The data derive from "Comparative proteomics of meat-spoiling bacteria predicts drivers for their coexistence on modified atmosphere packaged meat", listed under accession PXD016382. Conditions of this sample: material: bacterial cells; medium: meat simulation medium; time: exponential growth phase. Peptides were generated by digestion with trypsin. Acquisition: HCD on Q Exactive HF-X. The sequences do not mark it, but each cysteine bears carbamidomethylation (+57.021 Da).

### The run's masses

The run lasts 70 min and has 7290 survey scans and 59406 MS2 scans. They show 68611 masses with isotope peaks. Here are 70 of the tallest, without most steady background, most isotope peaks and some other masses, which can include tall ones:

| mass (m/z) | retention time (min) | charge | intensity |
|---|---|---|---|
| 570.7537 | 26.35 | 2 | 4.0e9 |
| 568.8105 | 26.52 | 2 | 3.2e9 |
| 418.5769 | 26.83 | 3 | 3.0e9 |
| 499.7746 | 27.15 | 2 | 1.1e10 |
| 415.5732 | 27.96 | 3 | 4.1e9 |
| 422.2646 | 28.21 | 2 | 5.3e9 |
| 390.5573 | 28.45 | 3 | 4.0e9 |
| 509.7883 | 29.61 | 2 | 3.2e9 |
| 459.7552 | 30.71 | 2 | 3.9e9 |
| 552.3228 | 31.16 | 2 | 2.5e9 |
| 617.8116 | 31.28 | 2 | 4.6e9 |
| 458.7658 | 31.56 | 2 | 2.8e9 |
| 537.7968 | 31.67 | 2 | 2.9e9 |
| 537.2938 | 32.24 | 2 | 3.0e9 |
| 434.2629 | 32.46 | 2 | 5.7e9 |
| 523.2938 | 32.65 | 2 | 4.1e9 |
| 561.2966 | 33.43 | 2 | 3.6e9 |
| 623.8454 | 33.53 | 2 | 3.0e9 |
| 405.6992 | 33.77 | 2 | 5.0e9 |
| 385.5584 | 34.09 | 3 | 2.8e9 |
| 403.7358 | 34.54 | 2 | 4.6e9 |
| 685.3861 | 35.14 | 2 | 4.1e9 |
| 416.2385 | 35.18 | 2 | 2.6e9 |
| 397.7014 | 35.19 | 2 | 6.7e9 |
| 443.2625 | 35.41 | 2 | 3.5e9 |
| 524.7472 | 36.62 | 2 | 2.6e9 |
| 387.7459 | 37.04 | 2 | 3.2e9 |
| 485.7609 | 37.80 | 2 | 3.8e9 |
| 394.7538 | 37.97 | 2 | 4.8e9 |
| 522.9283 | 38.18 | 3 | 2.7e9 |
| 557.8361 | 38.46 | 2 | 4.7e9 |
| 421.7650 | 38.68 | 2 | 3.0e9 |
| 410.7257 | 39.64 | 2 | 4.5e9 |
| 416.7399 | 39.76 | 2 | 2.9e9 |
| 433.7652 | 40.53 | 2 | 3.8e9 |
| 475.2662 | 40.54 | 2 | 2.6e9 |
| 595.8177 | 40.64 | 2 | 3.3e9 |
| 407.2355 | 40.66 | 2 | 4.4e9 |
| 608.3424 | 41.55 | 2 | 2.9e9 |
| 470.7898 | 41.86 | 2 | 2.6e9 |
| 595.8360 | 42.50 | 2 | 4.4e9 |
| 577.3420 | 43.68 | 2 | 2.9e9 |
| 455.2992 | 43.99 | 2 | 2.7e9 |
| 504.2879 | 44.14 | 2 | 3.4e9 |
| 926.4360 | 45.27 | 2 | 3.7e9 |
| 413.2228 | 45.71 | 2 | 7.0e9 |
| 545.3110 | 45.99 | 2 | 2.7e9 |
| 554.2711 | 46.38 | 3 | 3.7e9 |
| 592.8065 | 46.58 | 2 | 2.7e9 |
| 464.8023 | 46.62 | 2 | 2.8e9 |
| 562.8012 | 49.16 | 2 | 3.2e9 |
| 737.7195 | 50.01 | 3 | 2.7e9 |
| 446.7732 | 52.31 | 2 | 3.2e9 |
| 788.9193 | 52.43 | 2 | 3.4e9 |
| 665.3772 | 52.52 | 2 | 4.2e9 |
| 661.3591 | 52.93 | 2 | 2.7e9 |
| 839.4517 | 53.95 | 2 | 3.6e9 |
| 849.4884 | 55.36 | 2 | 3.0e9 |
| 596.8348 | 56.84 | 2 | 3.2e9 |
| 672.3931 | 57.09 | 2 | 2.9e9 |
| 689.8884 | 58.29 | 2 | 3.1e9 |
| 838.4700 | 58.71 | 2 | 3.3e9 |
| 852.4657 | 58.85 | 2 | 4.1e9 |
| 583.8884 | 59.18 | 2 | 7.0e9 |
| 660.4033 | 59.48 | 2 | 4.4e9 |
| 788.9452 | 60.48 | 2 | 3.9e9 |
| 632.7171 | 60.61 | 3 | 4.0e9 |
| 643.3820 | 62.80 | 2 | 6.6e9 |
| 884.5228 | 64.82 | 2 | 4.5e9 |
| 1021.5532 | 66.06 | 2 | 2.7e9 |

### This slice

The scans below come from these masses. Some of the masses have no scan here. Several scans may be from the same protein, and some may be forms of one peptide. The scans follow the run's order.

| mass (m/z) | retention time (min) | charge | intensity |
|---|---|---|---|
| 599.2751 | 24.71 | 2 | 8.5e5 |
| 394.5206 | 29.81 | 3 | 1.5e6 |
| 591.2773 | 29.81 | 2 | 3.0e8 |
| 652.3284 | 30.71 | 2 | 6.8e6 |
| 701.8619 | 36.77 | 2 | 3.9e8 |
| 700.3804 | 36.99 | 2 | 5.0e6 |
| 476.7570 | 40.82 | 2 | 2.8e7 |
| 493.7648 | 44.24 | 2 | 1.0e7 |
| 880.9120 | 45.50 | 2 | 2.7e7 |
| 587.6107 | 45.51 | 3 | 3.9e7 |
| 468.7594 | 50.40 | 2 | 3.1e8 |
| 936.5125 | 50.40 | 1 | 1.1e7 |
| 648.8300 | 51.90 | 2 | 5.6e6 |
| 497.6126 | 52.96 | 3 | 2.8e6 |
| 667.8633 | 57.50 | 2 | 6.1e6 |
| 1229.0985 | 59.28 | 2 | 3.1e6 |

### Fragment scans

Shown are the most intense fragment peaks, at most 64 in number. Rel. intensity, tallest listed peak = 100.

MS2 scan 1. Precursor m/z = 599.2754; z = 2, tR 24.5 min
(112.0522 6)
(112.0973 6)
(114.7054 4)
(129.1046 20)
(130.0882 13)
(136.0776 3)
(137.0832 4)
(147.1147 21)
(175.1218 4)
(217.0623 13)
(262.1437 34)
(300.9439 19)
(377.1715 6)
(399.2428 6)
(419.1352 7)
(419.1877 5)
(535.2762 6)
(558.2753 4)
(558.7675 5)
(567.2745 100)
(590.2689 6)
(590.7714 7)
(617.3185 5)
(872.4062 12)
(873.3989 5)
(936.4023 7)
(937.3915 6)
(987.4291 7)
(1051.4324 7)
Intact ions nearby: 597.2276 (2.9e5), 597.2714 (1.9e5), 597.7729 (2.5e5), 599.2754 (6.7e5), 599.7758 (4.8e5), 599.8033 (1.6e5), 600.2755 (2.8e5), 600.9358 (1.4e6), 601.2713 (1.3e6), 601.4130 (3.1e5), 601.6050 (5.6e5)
Explained peaks: y1 +K (147.1147), y2 +D (262.1437), y3 +D (377.1715), b3 +RIE (399.2428), b5 +SM (617.3185), b8 +GM(ox)D (936.4023), b9 +D (1051.4324), y1-18 (129.1046), y1-17 (130.0882), b8-64 (872.4062), b9-64 (987.4291), precursor-64^2+ (567.2745), precursor-18^2+ (590.2689), precursor-18^2+ 13C (590.7714)
Assignment: RIESMGM(ox)DDK - probable; else RIESM(ox)GMDDK - unlikely
The doubt is over which residue is modified.

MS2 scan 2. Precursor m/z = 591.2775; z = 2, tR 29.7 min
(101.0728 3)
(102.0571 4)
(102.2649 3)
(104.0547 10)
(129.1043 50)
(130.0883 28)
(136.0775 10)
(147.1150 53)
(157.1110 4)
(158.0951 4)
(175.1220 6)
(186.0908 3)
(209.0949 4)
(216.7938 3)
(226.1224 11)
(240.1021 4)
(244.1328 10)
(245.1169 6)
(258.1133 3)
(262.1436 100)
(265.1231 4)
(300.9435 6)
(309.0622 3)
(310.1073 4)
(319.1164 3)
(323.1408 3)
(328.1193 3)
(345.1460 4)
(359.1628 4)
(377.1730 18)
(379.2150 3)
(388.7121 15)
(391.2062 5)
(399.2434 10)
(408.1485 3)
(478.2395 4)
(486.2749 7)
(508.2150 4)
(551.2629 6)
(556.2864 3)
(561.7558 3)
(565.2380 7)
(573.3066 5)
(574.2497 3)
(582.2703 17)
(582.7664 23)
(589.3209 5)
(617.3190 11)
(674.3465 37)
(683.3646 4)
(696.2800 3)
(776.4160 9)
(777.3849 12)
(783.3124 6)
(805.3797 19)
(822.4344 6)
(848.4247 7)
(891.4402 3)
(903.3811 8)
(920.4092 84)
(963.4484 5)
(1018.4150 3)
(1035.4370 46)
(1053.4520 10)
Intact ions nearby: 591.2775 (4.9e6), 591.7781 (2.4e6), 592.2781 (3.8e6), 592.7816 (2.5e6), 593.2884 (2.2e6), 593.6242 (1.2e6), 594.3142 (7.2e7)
Relative to scan 1, this peptide measures about 16.00 Da lighter. The peaks in common include scan 1's b3, b5, y1, y2 and y3. Moved by the same mass: scan 1's b8 to 920.4092, b9 to 1035.4370.
Explained peaks: y1 +K (147.1150), y2 +D (262.1436), y3 +D (377.1730), y4 +M (508.2150), y5 +G (565.2380), y6 +M (696.2800), y7 +S (783.3124), b3 +RIE (399.2434), b4 +S (486.2749), b5 +M (617.3190), b7 +GM (805.3797), b8 +D (920.4092), b9 +D (1035.4370), y1-18 (129.1043), y1-17 (130.0883), y2-18 (244.1328), y2-17 (245.1169), y3-18 (359.1628), b8-17 (903.3811), b9-17 (1018.4150), a5 (589.3209), a7 (777.3849), precursor-18^2+ (582.2703), precursor-17^2+ (582.7664), imm(E) (102.0571), imm(M) (104.0547)
Assignment: RIESMGMDDK - confident

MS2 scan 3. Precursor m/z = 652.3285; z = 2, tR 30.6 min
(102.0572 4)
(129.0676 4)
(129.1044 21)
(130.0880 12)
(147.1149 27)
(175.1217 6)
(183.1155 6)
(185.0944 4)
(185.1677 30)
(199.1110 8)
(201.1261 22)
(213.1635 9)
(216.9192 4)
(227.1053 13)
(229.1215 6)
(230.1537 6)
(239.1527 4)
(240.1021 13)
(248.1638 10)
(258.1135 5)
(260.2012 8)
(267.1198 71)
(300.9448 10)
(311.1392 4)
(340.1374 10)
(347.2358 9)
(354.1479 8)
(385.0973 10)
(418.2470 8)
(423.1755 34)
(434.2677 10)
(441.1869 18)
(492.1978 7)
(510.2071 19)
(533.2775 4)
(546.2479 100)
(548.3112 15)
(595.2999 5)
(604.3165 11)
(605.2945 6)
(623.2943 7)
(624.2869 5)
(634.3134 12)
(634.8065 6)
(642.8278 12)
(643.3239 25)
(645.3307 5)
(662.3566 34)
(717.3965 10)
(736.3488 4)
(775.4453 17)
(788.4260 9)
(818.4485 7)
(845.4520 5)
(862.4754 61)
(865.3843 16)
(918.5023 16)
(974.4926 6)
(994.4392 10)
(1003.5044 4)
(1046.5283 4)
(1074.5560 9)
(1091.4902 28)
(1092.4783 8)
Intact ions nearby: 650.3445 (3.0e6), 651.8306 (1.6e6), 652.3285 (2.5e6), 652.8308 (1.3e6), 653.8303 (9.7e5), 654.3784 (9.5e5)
Explained peaks: y1 +K (147.1149), y2 +T (248.1638), y6 (736.3488), y7 +E (865.3843), y8 +E (994.4392), y9 +P (1091.4902), y9^2+ (546.2479), b2 +LV (213.1635), y1-18 (129.1044), y1-17 (130.0880), y2-18 (230.1537), a2 (185.1677), precursor-18^2+ (643.3239), imm(E) (102.0572)
Assignment: LVPEEEETETK - confident

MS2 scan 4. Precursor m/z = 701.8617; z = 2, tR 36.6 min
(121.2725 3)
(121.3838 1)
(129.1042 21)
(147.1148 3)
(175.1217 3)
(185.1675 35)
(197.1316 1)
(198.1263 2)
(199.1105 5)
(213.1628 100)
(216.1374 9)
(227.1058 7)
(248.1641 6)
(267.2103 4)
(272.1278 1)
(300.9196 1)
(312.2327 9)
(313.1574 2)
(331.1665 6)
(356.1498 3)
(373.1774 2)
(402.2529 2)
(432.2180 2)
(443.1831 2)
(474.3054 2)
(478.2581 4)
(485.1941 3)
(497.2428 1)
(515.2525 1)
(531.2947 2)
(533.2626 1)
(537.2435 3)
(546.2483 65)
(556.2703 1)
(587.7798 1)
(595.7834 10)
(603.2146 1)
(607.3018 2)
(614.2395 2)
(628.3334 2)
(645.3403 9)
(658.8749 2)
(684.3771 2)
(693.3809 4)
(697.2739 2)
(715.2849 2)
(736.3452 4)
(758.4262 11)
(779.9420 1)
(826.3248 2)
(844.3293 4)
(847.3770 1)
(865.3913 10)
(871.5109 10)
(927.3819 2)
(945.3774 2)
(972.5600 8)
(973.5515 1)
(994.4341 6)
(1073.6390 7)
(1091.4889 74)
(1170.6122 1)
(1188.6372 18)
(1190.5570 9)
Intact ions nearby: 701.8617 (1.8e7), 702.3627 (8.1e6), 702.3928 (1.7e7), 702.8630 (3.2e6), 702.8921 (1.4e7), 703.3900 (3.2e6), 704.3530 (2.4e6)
Relative to scan 3, this peptide measures about 99.07 Da heavier. Recurring here: scan 3's y1, y2, y6, y7, y8, y9 and y9^2+. Shifted by that mass: that scan's b2 to 312.2327 (b3 here).
Explained peaks: y1 +K (147.1148), y2 +T (248.1641), y4 +TE (478.2581), y5 +E (607.3018), y6 +E (736.3452), y7 +E (865.3913), y8 +E (994.4341), y9 +P (1091.4889), y9^2+ (546.2483), y10 +V (1190.5570), y10^2+ (595.7834), b2 +VL (213.1628), b3 +V (312.2327), y1-18 (129.1042), y7-18 (847.3770), y9-18^2+ (537.2435), a2 (185.1675), int(VP) (197.1316), int(PE-28) (199.1105), int(PE) (227.1058), int(PEE) (356.1498), int(PEEE) (485.1941), int(PEEEE) (614.2395), int(PEEEET) (715.2849)
Assignment: VLVPEEEETETK - confident

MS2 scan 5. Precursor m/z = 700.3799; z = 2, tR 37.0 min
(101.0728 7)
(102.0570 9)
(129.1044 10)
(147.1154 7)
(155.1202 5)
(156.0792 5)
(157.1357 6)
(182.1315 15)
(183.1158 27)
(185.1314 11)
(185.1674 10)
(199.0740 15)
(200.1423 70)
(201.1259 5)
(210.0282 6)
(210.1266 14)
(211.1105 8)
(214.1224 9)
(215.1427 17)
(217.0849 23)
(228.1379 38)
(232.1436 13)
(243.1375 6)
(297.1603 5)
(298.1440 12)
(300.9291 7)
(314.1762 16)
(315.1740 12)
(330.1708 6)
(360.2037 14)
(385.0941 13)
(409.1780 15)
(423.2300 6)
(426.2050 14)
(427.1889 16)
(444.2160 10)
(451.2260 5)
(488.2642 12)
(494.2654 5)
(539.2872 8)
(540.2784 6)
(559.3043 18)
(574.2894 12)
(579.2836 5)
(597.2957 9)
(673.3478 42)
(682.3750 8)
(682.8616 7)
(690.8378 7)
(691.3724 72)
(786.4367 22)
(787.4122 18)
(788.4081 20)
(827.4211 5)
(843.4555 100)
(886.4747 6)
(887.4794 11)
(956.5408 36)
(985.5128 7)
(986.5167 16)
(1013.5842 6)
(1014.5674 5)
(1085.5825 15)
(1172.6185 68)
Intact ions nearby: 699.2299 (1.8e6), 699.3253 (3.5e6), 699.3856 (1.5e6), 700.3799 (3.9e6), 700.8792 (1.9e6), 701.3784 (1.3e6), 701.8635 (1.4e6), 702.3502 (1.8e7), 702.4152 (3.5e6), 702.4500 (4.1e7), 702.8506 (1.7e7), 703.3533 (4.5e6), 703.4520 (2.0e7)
Explained peaks: y2 +GR (232.1436), y3 +Q (360.2037), y4 +Q (488.2642), y5 +A (559.3043), y6 +N (673.3478), y7 +L (786.4367), y8 +G (843.4555), y9 +L (956.5408), y10 +E (1085.5825), y11 +S (1172.6185), b2 +QV (228.1379), b3 +S (315.1740), b4 +E (444.2160), b2-18 (210.1266), b2-17 (211.1105), b3-18 (297.1603), b3-17 (298.1440), b4-18 (426.2050), b4-17 (427.1889), b5-18 (539.2872), b5-17 (540.2784), b6-17 (597.2957), a1 (101.0728), a2 (200.1423), precursor-18^2+ (691.3724), int(SE-18) (199.0740), int(EL-28) (215.1427), int(SE) (217.0849), int(EL) (243.1375), int(SEL) (330.1708), imm(E) (102.0570)
Assignment: QVSELGLNAQQGR - confident

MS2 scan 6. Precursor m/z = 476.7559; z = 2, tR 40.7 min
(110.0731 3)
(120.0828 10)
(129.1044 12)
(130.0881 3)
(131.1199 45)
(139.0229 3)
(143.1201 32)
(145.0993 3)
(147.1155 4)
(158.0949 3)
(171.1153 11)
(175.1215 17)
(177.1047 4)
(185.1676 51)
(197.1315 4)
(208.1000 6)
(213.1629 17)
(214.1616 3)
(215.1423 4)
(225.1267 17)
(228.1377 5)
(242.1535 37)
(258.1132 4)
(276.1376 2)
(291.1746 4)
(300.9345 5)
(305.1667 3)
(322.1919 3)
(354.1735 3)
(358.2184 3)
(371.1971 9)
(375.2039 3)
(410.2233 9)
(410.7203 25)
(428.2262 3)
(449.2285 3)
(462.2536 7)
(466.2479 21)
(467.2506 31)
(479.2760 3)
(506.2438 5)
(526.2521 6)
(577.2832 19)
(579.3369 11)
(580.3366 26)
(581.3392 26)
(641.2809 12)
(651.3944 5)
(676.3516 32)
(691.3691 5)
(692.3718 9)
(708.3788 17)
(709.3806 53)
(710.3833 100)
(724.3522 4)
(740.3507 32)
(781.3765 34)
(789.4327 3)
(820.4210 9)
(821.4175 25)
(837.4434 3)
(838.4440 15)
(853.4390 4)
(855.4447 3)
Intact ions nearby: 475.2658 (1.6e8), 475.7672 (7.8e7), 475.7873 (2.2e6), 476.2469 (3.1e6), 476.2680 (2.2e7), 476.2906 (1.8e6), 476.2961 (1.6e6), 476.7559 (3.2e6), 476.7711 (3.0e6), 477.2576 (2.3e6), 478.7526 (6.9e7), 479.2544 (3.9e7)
Explained peaks: y1 +R (175.1215), y4 +M(ox)FG (526.2521), y5 +D (641.2809), y6 +V (740.3507), y7 +I (853.4390), b2 +VI (213.1629), y1-17 (158.0949), y4-64 (462.2536), y5-64 (577.2832), y6-64 (676.3516), y7-64 (789.4327), a2 (185.1676), imm(F) (120.0828)
Assignment: VIVDM(ox)FGR - confident

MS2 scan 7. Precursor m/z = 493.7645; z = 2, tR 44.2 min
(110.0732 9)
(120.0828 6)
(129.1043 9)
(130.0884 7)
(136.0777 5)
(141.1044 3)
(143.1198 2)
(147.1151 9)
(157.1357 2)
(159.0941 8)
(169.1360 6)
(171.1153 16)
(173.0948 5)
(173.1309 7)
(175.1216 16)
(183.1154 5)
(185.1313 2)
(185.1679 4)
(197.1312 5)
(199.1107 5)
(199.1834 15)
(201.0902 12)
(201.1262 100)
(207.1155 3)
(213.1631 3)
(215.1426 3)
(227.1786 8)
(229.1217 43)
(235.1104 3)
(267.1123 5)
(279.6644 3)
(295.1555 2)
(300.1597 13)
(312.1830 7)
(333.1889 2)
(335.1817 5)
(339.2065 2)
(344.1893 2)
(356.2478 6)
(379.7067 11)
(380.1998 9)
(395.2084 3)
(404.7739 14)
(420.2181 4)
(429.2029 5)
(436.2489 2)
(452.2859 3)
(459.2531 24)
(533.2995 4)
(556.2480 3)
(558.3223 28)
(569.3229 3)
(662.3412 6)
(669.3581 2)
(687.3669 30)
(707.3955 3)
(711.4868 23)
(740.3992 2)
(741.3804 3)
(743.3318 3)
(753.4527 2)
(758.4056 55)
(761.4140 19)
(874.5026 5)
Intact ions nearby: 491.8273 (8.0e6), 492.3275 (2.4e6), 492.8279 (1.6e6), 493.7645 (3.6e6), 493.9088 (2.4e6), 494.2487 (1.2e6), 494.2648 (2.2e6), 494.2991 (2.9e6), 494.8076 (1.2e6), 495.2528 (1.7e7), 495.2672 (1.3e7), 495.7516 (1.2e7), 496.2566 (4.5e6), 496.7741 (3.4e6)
Explained peaks: y1 +R (175.1216), y2 +H (312.1830), y3 +F (459.2531), y4 +V (558.3223), y4^2+ (279.6644), y5 +E (687.3669), y5^2+ (344.1893), y6 +A (758.4056), y6^2+ (379.7067), y7^2+ +L (436.2489), b2 +DL (229.1217), b3 +A (300.1597), b4 +E (429.2029), y2-17 (295.1555), y5-18 (669.3581), y5-18^2+ (335.1817), y6-18 (740.3992), y6-17 (741.3804), a2 (201.1262), int(LA-28) (157.1357), int(AE-28) (173.0948), int(LA) (185.1313), int(AE) (201.0902), imm(H) (110.0732), imm(F) (120.0828)
Assignment: DLAEVFHR - confident

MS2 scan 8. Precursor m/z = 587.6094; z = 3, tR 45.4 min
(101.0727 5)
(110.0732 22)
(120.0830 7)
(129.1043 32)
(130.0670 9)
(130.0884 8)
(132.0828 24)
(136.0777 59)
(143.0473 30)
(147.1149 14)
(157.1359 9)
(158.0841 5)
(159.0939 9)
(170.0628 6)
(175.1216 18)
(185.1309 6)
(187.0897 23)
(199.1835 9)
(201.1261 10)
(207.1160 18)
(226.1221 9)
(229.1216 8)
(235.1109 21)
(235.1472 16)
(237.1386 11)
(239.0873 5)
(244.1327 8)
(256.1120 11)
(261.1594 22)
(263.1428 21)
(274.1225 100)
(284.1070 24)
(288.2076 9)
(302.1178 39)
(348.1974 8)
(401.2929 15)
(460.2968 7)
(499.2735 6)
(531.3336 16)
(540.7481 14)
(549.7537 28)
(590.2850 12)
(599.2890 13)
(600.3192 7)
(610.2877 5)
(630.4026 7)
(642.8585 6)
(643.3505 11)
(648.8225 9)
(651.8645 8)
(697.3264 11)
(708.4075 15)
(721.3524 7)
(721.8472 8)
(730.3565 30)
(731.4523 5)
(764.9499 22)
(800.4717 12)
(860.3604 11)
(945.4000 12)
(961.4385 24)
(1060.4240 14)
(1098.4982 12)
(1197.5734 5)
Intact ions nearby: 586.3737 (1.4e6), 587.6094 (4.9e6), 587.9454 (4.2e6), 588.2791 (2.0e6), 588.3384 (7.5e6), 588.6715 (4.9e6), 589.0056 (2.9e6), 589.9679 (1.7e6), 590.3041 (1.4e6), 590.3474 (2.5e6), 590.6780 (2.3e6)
Explained peaks: y1 +K (147.1149), y2 +N (261.1594), y5 +GYE (610.2877), y6 +S (697.3264), y8 +TY (961.4385), y9 +H (1098.4982), y9^2+ (549.7537), y10 +V (1197.5734), y10^2+ (599.2890), y11^2+ +V (648.8225), y12^2+ +Y (730.3565), b2 +DW (302.1178), y1-18 (129.1043), y1-17 (130.0884), y2-17 (244.1327), y3-17^2+ (187.0897), y9-18^2+ (540.7481), y10-18^2+ (590.2850), y12-18^2+ (721.3524), y12-17^2+ (721.8472), b2-18 (284.1070), a2 (274.1225), int(YV-28) (235.1472), int(VH) (237.1386), int(YV) (263.1428), int(YVVH) (499.2735), imm(H) (110.0732), imm(Y) (136.0777), imm(W) (159.0939)
Assignment: DWYVVHTYSGYENK - confident
Apparently also in the isolation window: YALLQGEKETVATAIR/3 at m/z 588.34, with y1 (175.1216), b2 (235.1109), y2 (288.2076), b3 (348.1974), y4 (460.2968), y5 (531.3336), y6 (630.4026), y7 (731.4523)

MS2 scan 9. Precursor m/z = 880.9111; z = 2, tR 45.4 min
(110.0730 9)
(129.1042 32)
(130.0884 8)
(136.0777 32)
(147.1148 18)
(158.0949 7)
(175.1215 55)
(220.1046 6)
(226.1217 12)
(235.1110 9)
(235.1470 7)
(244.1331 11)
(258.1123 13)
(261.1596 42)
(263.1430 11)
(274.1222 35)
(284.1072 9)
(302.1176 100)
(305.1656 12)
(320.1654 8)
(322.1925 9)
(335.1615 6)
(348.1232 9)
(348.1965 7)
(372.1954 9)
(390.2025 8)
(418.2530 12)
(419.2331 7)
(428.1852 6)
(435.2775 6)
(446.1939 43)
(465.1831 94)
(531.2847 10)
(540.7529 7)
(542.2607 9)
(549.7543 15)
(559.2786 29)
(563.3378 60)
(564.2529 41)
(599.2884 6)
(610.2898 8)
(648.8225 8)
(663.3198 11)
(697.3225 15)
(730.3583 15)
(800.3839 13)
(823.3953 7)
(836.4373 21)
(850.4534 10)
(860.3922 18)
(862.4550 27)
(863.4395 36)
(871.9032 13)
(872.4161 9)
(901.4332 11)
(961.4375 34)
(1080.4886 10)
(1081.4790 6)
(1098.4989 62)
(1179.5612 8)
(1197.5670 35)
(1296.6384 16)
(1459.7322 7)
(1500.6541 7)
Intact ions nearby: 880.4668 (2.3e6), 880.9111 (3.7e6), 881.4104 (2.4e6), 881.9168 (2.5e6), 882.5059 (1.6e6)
The same neutral mass as scan 8, in a different charge state and at about the same time. Recurring here: scan 8's y6, y8, y9, y9^2+, y10, y10^2+, y11^2+ and y12^2+.
Explained peaks: y1 +K (147.1148), y2 +N (261.1596), y3 +E (390.2025), y5 +GY (610.2898), y6 +S (697.3225), y7 +Y (860.3922), y8 +T (961.4375), y9 +H (1098.4989), y9^2+ (549.7543), y10 +V (1197.5670), y10^2+ (599.2884), y11 +V (1296.6384), y11^2+ (648.8225), y12^2+ +Y (730.3583), y13^2+ +W (823.3953), b2 +DW (302.1176), b3 +Y (465.1831), b4 +V (564.2529), b5 +V (663.3198), b6 +H (800.3839), b7 +T (901.4332), b12 (1500.6541), y1-18 (129.1042), y1-17 (130.0884), y2-17 (244.1331), y3-18 (372.1954), y9-18 (1080.4886), y9-17 (1081.4790), y9-18^2+ (540.7529), y10-18 (1179.5612), b2-18 (284.1072), a2 (274.1222), precursor-18^2+ (871.9032), int(YV-28) (235.1470), int(YV) (263.1430), imm(H) (110.0730), imm(Y) (136.0777)
Assignment: DWYVVHTYSGYENK - confident

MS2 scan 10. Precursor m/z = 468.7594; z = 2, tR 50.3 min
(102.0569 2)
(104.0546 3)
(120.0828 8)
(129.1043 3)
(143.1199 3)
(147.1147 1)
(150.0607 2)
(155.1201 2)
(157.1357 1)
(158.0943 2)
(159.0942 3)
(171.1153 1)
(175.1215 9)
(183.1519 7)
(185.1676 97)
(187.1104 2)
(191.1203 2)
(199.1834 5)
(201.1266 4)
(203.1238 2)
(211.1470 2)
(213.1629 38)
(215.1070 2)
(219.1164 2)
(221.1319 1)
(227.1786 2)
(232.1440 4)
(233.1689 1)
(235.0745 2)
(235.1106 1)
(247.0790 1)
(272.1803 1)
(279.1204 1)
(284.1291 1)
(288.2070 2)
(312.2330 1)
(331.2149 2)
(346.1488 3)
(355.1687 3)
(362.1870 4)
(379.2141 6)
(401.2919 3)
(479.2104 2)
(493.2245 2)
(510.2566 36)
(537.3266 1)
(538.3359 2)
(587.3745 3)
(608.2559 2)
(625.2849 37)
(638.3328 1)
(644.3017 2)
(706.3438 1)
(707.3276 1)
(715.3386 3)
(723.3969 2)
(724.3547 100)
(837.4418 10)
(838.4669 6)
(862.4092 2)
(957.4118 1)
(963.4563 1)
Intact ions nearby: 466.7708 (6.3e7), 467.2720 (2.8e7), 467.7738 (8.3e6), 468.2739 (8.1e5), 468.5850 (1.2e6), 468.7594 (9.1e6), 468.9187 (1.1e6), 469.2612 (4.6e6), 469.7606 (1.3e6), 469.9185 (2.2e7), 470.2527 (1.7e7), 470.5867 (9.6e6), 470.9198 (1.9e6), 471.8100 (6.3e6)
Against scan 6, the neutral mass is about 15.99 Da lighter. The peaks in common include that scan's b2 and y1. Moved by the same mass: that scan's y4 to 510.2566, y5 to 625.2849, y6 to 724.3547, y7 to 837.4418.
Explained peaks: y1 +R (175.1215), y2 +G (232.1440), y3 +F (379.2141), y4 +M (510.2566), y5 +D (625.2849), y6 +V (724.3547), y7 +I (837.4418), b2 +VI (213.1629), b3 +V (312.2330), y1-17 (158.0943), y3-17 (362.1870), y4-17 (493.2245), y5-17 (608.2559), y6-18 (706.3438), y6-17 (707.3276), a2 (185.1676), int(VD-28) (187.1104), int(VD) (215.1070), int(DM) (247.0790), int(MF) (279.1204), int(VDM) (346.1488), imm(M) (104.0546), imm(F) (120.0828)
Assignment: VIVDMFGR - confident

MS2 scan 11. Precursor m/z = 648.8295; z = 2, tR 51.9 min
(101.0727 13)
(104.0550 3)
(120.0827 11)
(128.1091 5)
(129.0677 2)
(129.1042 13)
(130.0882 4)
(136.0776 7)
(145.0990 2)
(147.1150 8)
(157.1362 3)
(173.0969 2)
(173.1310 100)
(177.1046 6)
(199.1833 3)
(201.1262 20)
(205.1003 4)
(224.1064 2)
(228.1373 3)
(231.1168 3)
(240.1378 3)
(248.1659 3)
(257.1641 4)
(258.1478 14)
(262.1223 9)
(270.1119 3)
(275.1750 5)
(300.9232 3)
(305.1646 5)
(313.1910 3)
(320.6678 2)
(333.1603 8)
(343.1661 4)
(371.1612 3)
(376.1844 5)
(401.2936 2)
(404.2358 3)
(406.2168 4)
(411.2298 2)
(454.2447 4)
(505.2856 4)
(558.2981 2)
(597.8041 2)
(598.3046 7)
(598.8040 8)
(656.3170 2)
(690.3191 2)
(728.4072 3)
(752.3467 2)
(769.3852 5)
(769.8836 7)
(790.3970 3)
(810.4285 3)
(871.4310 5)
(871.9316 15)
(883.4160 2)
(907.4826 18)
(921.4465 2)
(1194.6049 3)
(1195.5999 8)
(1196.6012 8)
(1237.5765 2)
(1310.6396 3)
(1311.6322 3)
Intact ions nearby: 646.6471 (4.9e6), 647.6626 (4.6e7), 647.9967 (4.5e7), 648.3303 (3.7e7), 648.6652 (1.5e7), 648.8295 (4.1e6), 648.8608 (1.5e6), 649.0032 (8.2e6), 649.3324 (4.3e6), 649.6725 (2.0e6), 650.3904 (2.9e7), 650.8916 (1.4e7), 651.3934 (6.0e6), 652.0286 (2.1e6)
Explained peaks: y3 +LIR (401.2936), y6 +YMD (810.4285), y7 +P (907.4826), y7^2+ (454.2447), b3-18 (270.1119), b4-18 (371.1612), imm(M) (104.0550), imm(Y) (136.0776)
Assignment: ESATPYMDLIR as its M+1 isotope - unlikely

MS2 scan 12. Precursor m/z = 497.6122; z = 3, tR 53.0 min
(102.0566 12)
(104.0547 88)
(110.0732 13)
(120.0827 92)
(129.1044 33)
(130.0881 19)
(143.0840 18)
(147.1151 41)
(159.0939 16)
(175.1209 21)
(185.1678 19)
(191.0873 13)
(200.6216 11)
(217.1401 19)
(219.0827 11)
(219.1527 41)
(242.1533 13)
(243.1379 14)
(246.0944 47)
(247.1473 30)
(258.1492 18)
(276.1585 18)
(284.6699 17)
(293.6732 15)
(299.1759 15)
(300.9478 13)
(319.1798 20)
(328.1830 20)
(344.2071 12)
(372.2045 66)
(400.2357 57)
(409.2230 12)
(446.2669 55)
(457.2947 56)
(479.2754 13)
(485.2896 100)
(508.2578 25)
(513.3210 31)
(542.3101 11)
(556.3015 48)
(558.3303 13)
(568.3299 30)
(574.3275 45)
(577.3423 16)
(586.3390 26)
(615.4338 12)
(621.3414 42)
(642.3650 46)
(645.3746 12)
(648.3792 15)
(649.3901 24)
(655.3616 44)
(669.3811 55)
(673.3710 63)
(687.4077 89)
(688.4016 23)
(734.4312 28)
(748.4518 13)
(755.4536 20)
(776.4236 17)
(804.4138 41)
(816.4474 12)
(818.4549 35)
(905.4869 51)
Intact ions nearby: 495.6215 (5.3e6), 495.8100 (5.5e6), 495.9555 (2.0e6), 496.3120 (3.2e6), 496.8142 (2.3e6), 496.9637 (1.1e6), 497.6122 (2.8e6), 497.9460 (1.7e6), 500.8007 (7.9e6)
Explained peaks: y1 +K (147.1151), y2 +E (276.1585), y4 +GL (446.2669), y5 +Q (574.3275), y6 +L (687.4077), y6^2+ (344.2071), y7 +M (818.4549), y8 +S (905.4869), b4 (372.2045), b5 +I (485.2896), b6 +T (586.3390), b6^2+ (293.6732), b7 +S (673.3710), b8 +M (804.4138), y1-18 (129.1044), y1-17 (130.0881), y2-18 (258.1492), b6-18 (568.3299), b6-18^2+ (284.6699), b7-18 (655.3616), b7-18^2+ (328.1830), a5 (457.2947), a7 (645.3746), a8 (776.4236), int(SM-28) (191.0873), int(SM) (219.0827), int(LQ) (242.1533), int(LE) (243.1379), int(LQG) (299.1759), imm(E) (102.0566), imm(M) (104.0547)
Assignment: RGASITSMLQGLEK - confident

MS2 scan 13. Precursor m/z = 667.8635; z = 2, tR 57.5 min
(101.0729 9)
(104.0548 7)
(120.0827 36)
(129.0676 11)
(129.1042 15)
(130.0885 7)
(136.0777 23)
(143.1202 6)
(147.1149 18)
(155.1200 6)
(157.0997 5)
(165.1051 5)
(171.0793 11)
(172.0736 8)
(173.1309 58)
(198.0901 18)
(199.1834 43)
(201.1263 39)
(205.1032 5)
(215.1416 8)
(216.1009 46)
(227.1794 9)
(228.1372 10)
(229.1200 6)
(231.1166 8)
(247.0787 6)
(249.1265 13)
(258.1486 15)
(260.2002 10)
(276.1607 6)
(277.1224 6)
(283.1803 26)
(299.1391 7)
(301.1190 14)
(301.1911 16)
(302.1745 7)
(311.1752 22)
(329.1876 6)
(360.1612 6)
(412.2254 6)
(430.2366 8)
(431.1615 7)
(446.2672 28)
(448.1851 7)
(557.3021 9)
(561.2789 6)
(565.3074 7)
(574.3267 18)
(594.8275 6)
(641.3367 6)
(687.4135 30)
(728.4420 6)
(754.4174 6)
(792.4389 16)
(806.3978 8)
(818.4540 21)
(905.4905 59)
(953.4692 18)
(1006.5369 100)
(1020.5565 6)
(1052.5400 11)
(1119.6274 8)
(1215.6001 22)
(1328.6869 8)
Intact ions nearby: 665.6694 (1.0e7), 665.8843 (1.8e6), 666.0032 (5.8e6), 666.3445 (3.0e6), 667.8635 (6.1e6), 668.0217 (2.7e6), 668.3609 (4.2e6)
Relative to scan 12, this peptide measures about 156.10 Da lighter. Shared peaks include scan 12's y1, y2, y4, y5, y6, y7 and y8. Shifted by that mass: that scan's b4 to 216.1009 (b3 here), b5 to 329.1876 (b4 here), b6 to 430.2366 (b5 here).
Explained peaks: y1 +K (147.1149), y2 +E (276.1607), y4 +GL (446.2672), y5 +Q (574.3267), y6 +L (687.4135), y7 +M (818.4540), y8 +S (905.4905), y9 +T (1006.5369), y10 +I (1119.6274), b2 +GA (129.0676), b3 +S (216.1009), b4 +I (329.1876), b5 +T (430.2366), y1-18 (129.1042), y1-17 (130.0885), y2-18 (258.1486), y5-17 (557.3021), y11-18^2+ (594.8275), b3-18 (198.0901), b4-18 (311.1752), b5-18 (412.2254), a2 (101.0729), a4 (301.1911), int(SI-28) (173.1309), int(SI) (201.1263), int(IT) (215.1416), int(SIT) (302.1745), imm(M) (104.0548)
Assignment: GASITSMLQGLEK - confident

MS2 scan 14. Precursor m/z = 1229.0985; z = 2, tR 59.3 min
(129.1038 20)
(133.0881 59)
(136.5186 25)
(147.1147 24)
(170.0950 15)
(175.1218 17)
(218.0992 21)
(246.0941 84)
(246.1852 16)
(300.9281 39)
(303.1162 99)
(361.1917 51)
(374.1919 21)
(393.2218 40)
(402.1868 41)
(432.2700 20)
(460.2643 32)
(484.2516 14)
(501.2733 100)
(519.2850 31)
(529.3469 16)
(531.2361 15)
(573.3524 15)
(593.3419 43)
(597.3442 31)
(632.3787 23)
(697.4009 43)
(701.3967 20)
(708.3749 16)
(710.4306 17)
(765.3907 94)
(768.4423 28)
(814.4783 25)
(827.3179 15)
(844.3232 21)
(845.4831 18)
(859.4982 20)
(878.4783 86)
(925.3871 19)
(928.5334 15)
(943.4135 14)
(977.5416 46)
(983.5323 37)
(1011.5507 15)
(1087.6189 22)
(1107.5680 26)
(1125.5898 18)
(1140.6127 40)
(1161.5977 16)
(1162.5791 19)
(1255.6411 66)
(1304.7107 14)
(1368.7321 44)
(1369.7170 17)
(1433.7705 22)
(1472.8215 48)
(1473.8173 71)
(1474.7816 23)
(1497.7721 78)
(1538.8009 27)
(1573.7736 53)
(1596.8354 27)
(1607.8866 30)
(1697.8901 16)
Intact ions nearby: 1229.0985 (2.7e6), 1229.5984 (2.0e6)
Explained peaks: y1 +K (147.1147), y2 +V (246.1852), y3 +M(ox) (393.2218), y5 +TV (593.3419), y6 +D (708.3749), y7 +G (765.3907), y8 +L (878.4783), y9 +V (977.5416), y10 +Y (1140.6127), y11 +D (1255.6411), y12 +L (1368.7321), y13 +E (1497.7721), y14 +V (1596.8354), y15 +T (1697.8901), b2 +NM (246.0941), b3 +G (303.1162), b4 +V (402.1868), b5 +E (531.2361), y1-18 (129.1038), y7-64 (701.3967), y8-64 (814.4783), y13-64 (1433.7705), b8-17 (844.3232), a2 (218.0992), a4 (374.1919)
Assignment: NMGVEDNTVELDYVLGDTVM(ox)VK - confident

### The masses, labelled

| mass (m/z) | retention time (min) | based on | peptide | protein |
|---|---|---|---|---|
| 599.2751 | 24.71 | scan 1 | RIESMGM(ox)DDK (site uncertain) | nusG |
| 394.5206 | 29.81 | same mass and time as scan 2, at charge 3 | RIESMGMDDK | nusG |
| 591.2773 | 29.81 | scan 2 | RIESMGMDDK | nusG |
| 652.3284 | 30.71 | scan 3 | LVPEEEETETK | nusG |
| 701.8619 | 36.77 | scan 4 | VLVPEEEETETK | nusG |
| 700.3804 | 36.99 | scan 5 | QVSELGLNAQQGR | MarR family transcriptional regulator (A0A1D2LLG5) |
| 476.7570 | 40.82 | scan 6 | VIVDM(ox)FGR | nusG |
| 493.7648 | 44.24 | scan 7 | DLAEVFHR | MarR family transcriptional regulator (A0A1D2LLG5) |
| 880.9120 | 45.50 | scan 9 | DWYVVHTYSGYENK | nusG |
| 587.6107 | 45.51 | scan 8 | DWYVVHTYSGYENK | nusG |
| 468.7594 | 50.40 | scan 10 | VIVDMFGR | nusG |
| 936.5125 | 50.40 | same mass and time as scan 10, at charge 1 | VIVDMFGR | nusG |
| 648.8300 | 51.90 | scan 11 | ESATPYMDLIR as its M+1 isotope (only a guess) | MarR family transcriptional regulator (A0A1D2LLG5), if the peptide is right |
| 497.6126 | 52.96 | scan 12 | RGASITSMLQGLEK | MarR family transcriptional regulator (A0A1D2LLG5) |
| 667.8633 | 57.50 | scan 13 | GASITSMLQGLEK | MarR family transcriptional regulator (A0A1D2LLG5) |
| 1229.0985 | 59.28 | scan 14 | NMGVEDNTVELDYVLGDTVM(ox)VK | nusG |

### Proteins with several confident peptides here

- Scans 1, 2, 3, 4, 6, 8, 9, 10 and 14: 6 peptides of Transcription termination/antitermination protein NusG (nusG, A0A1D2L4X2). These scans cover residues 4-17, 25-34, 38-49, 112-133 and 156-163 of its 177 residues.
- Scans 5, 7, 12 and 13: 4 peptides of MarR family transcriptional regulator (BTBSAS_10050, A0A1D2LLG5). These scans cover residues 30-42 and 59-80 of its 149 residues. Scan 11 may belong here too.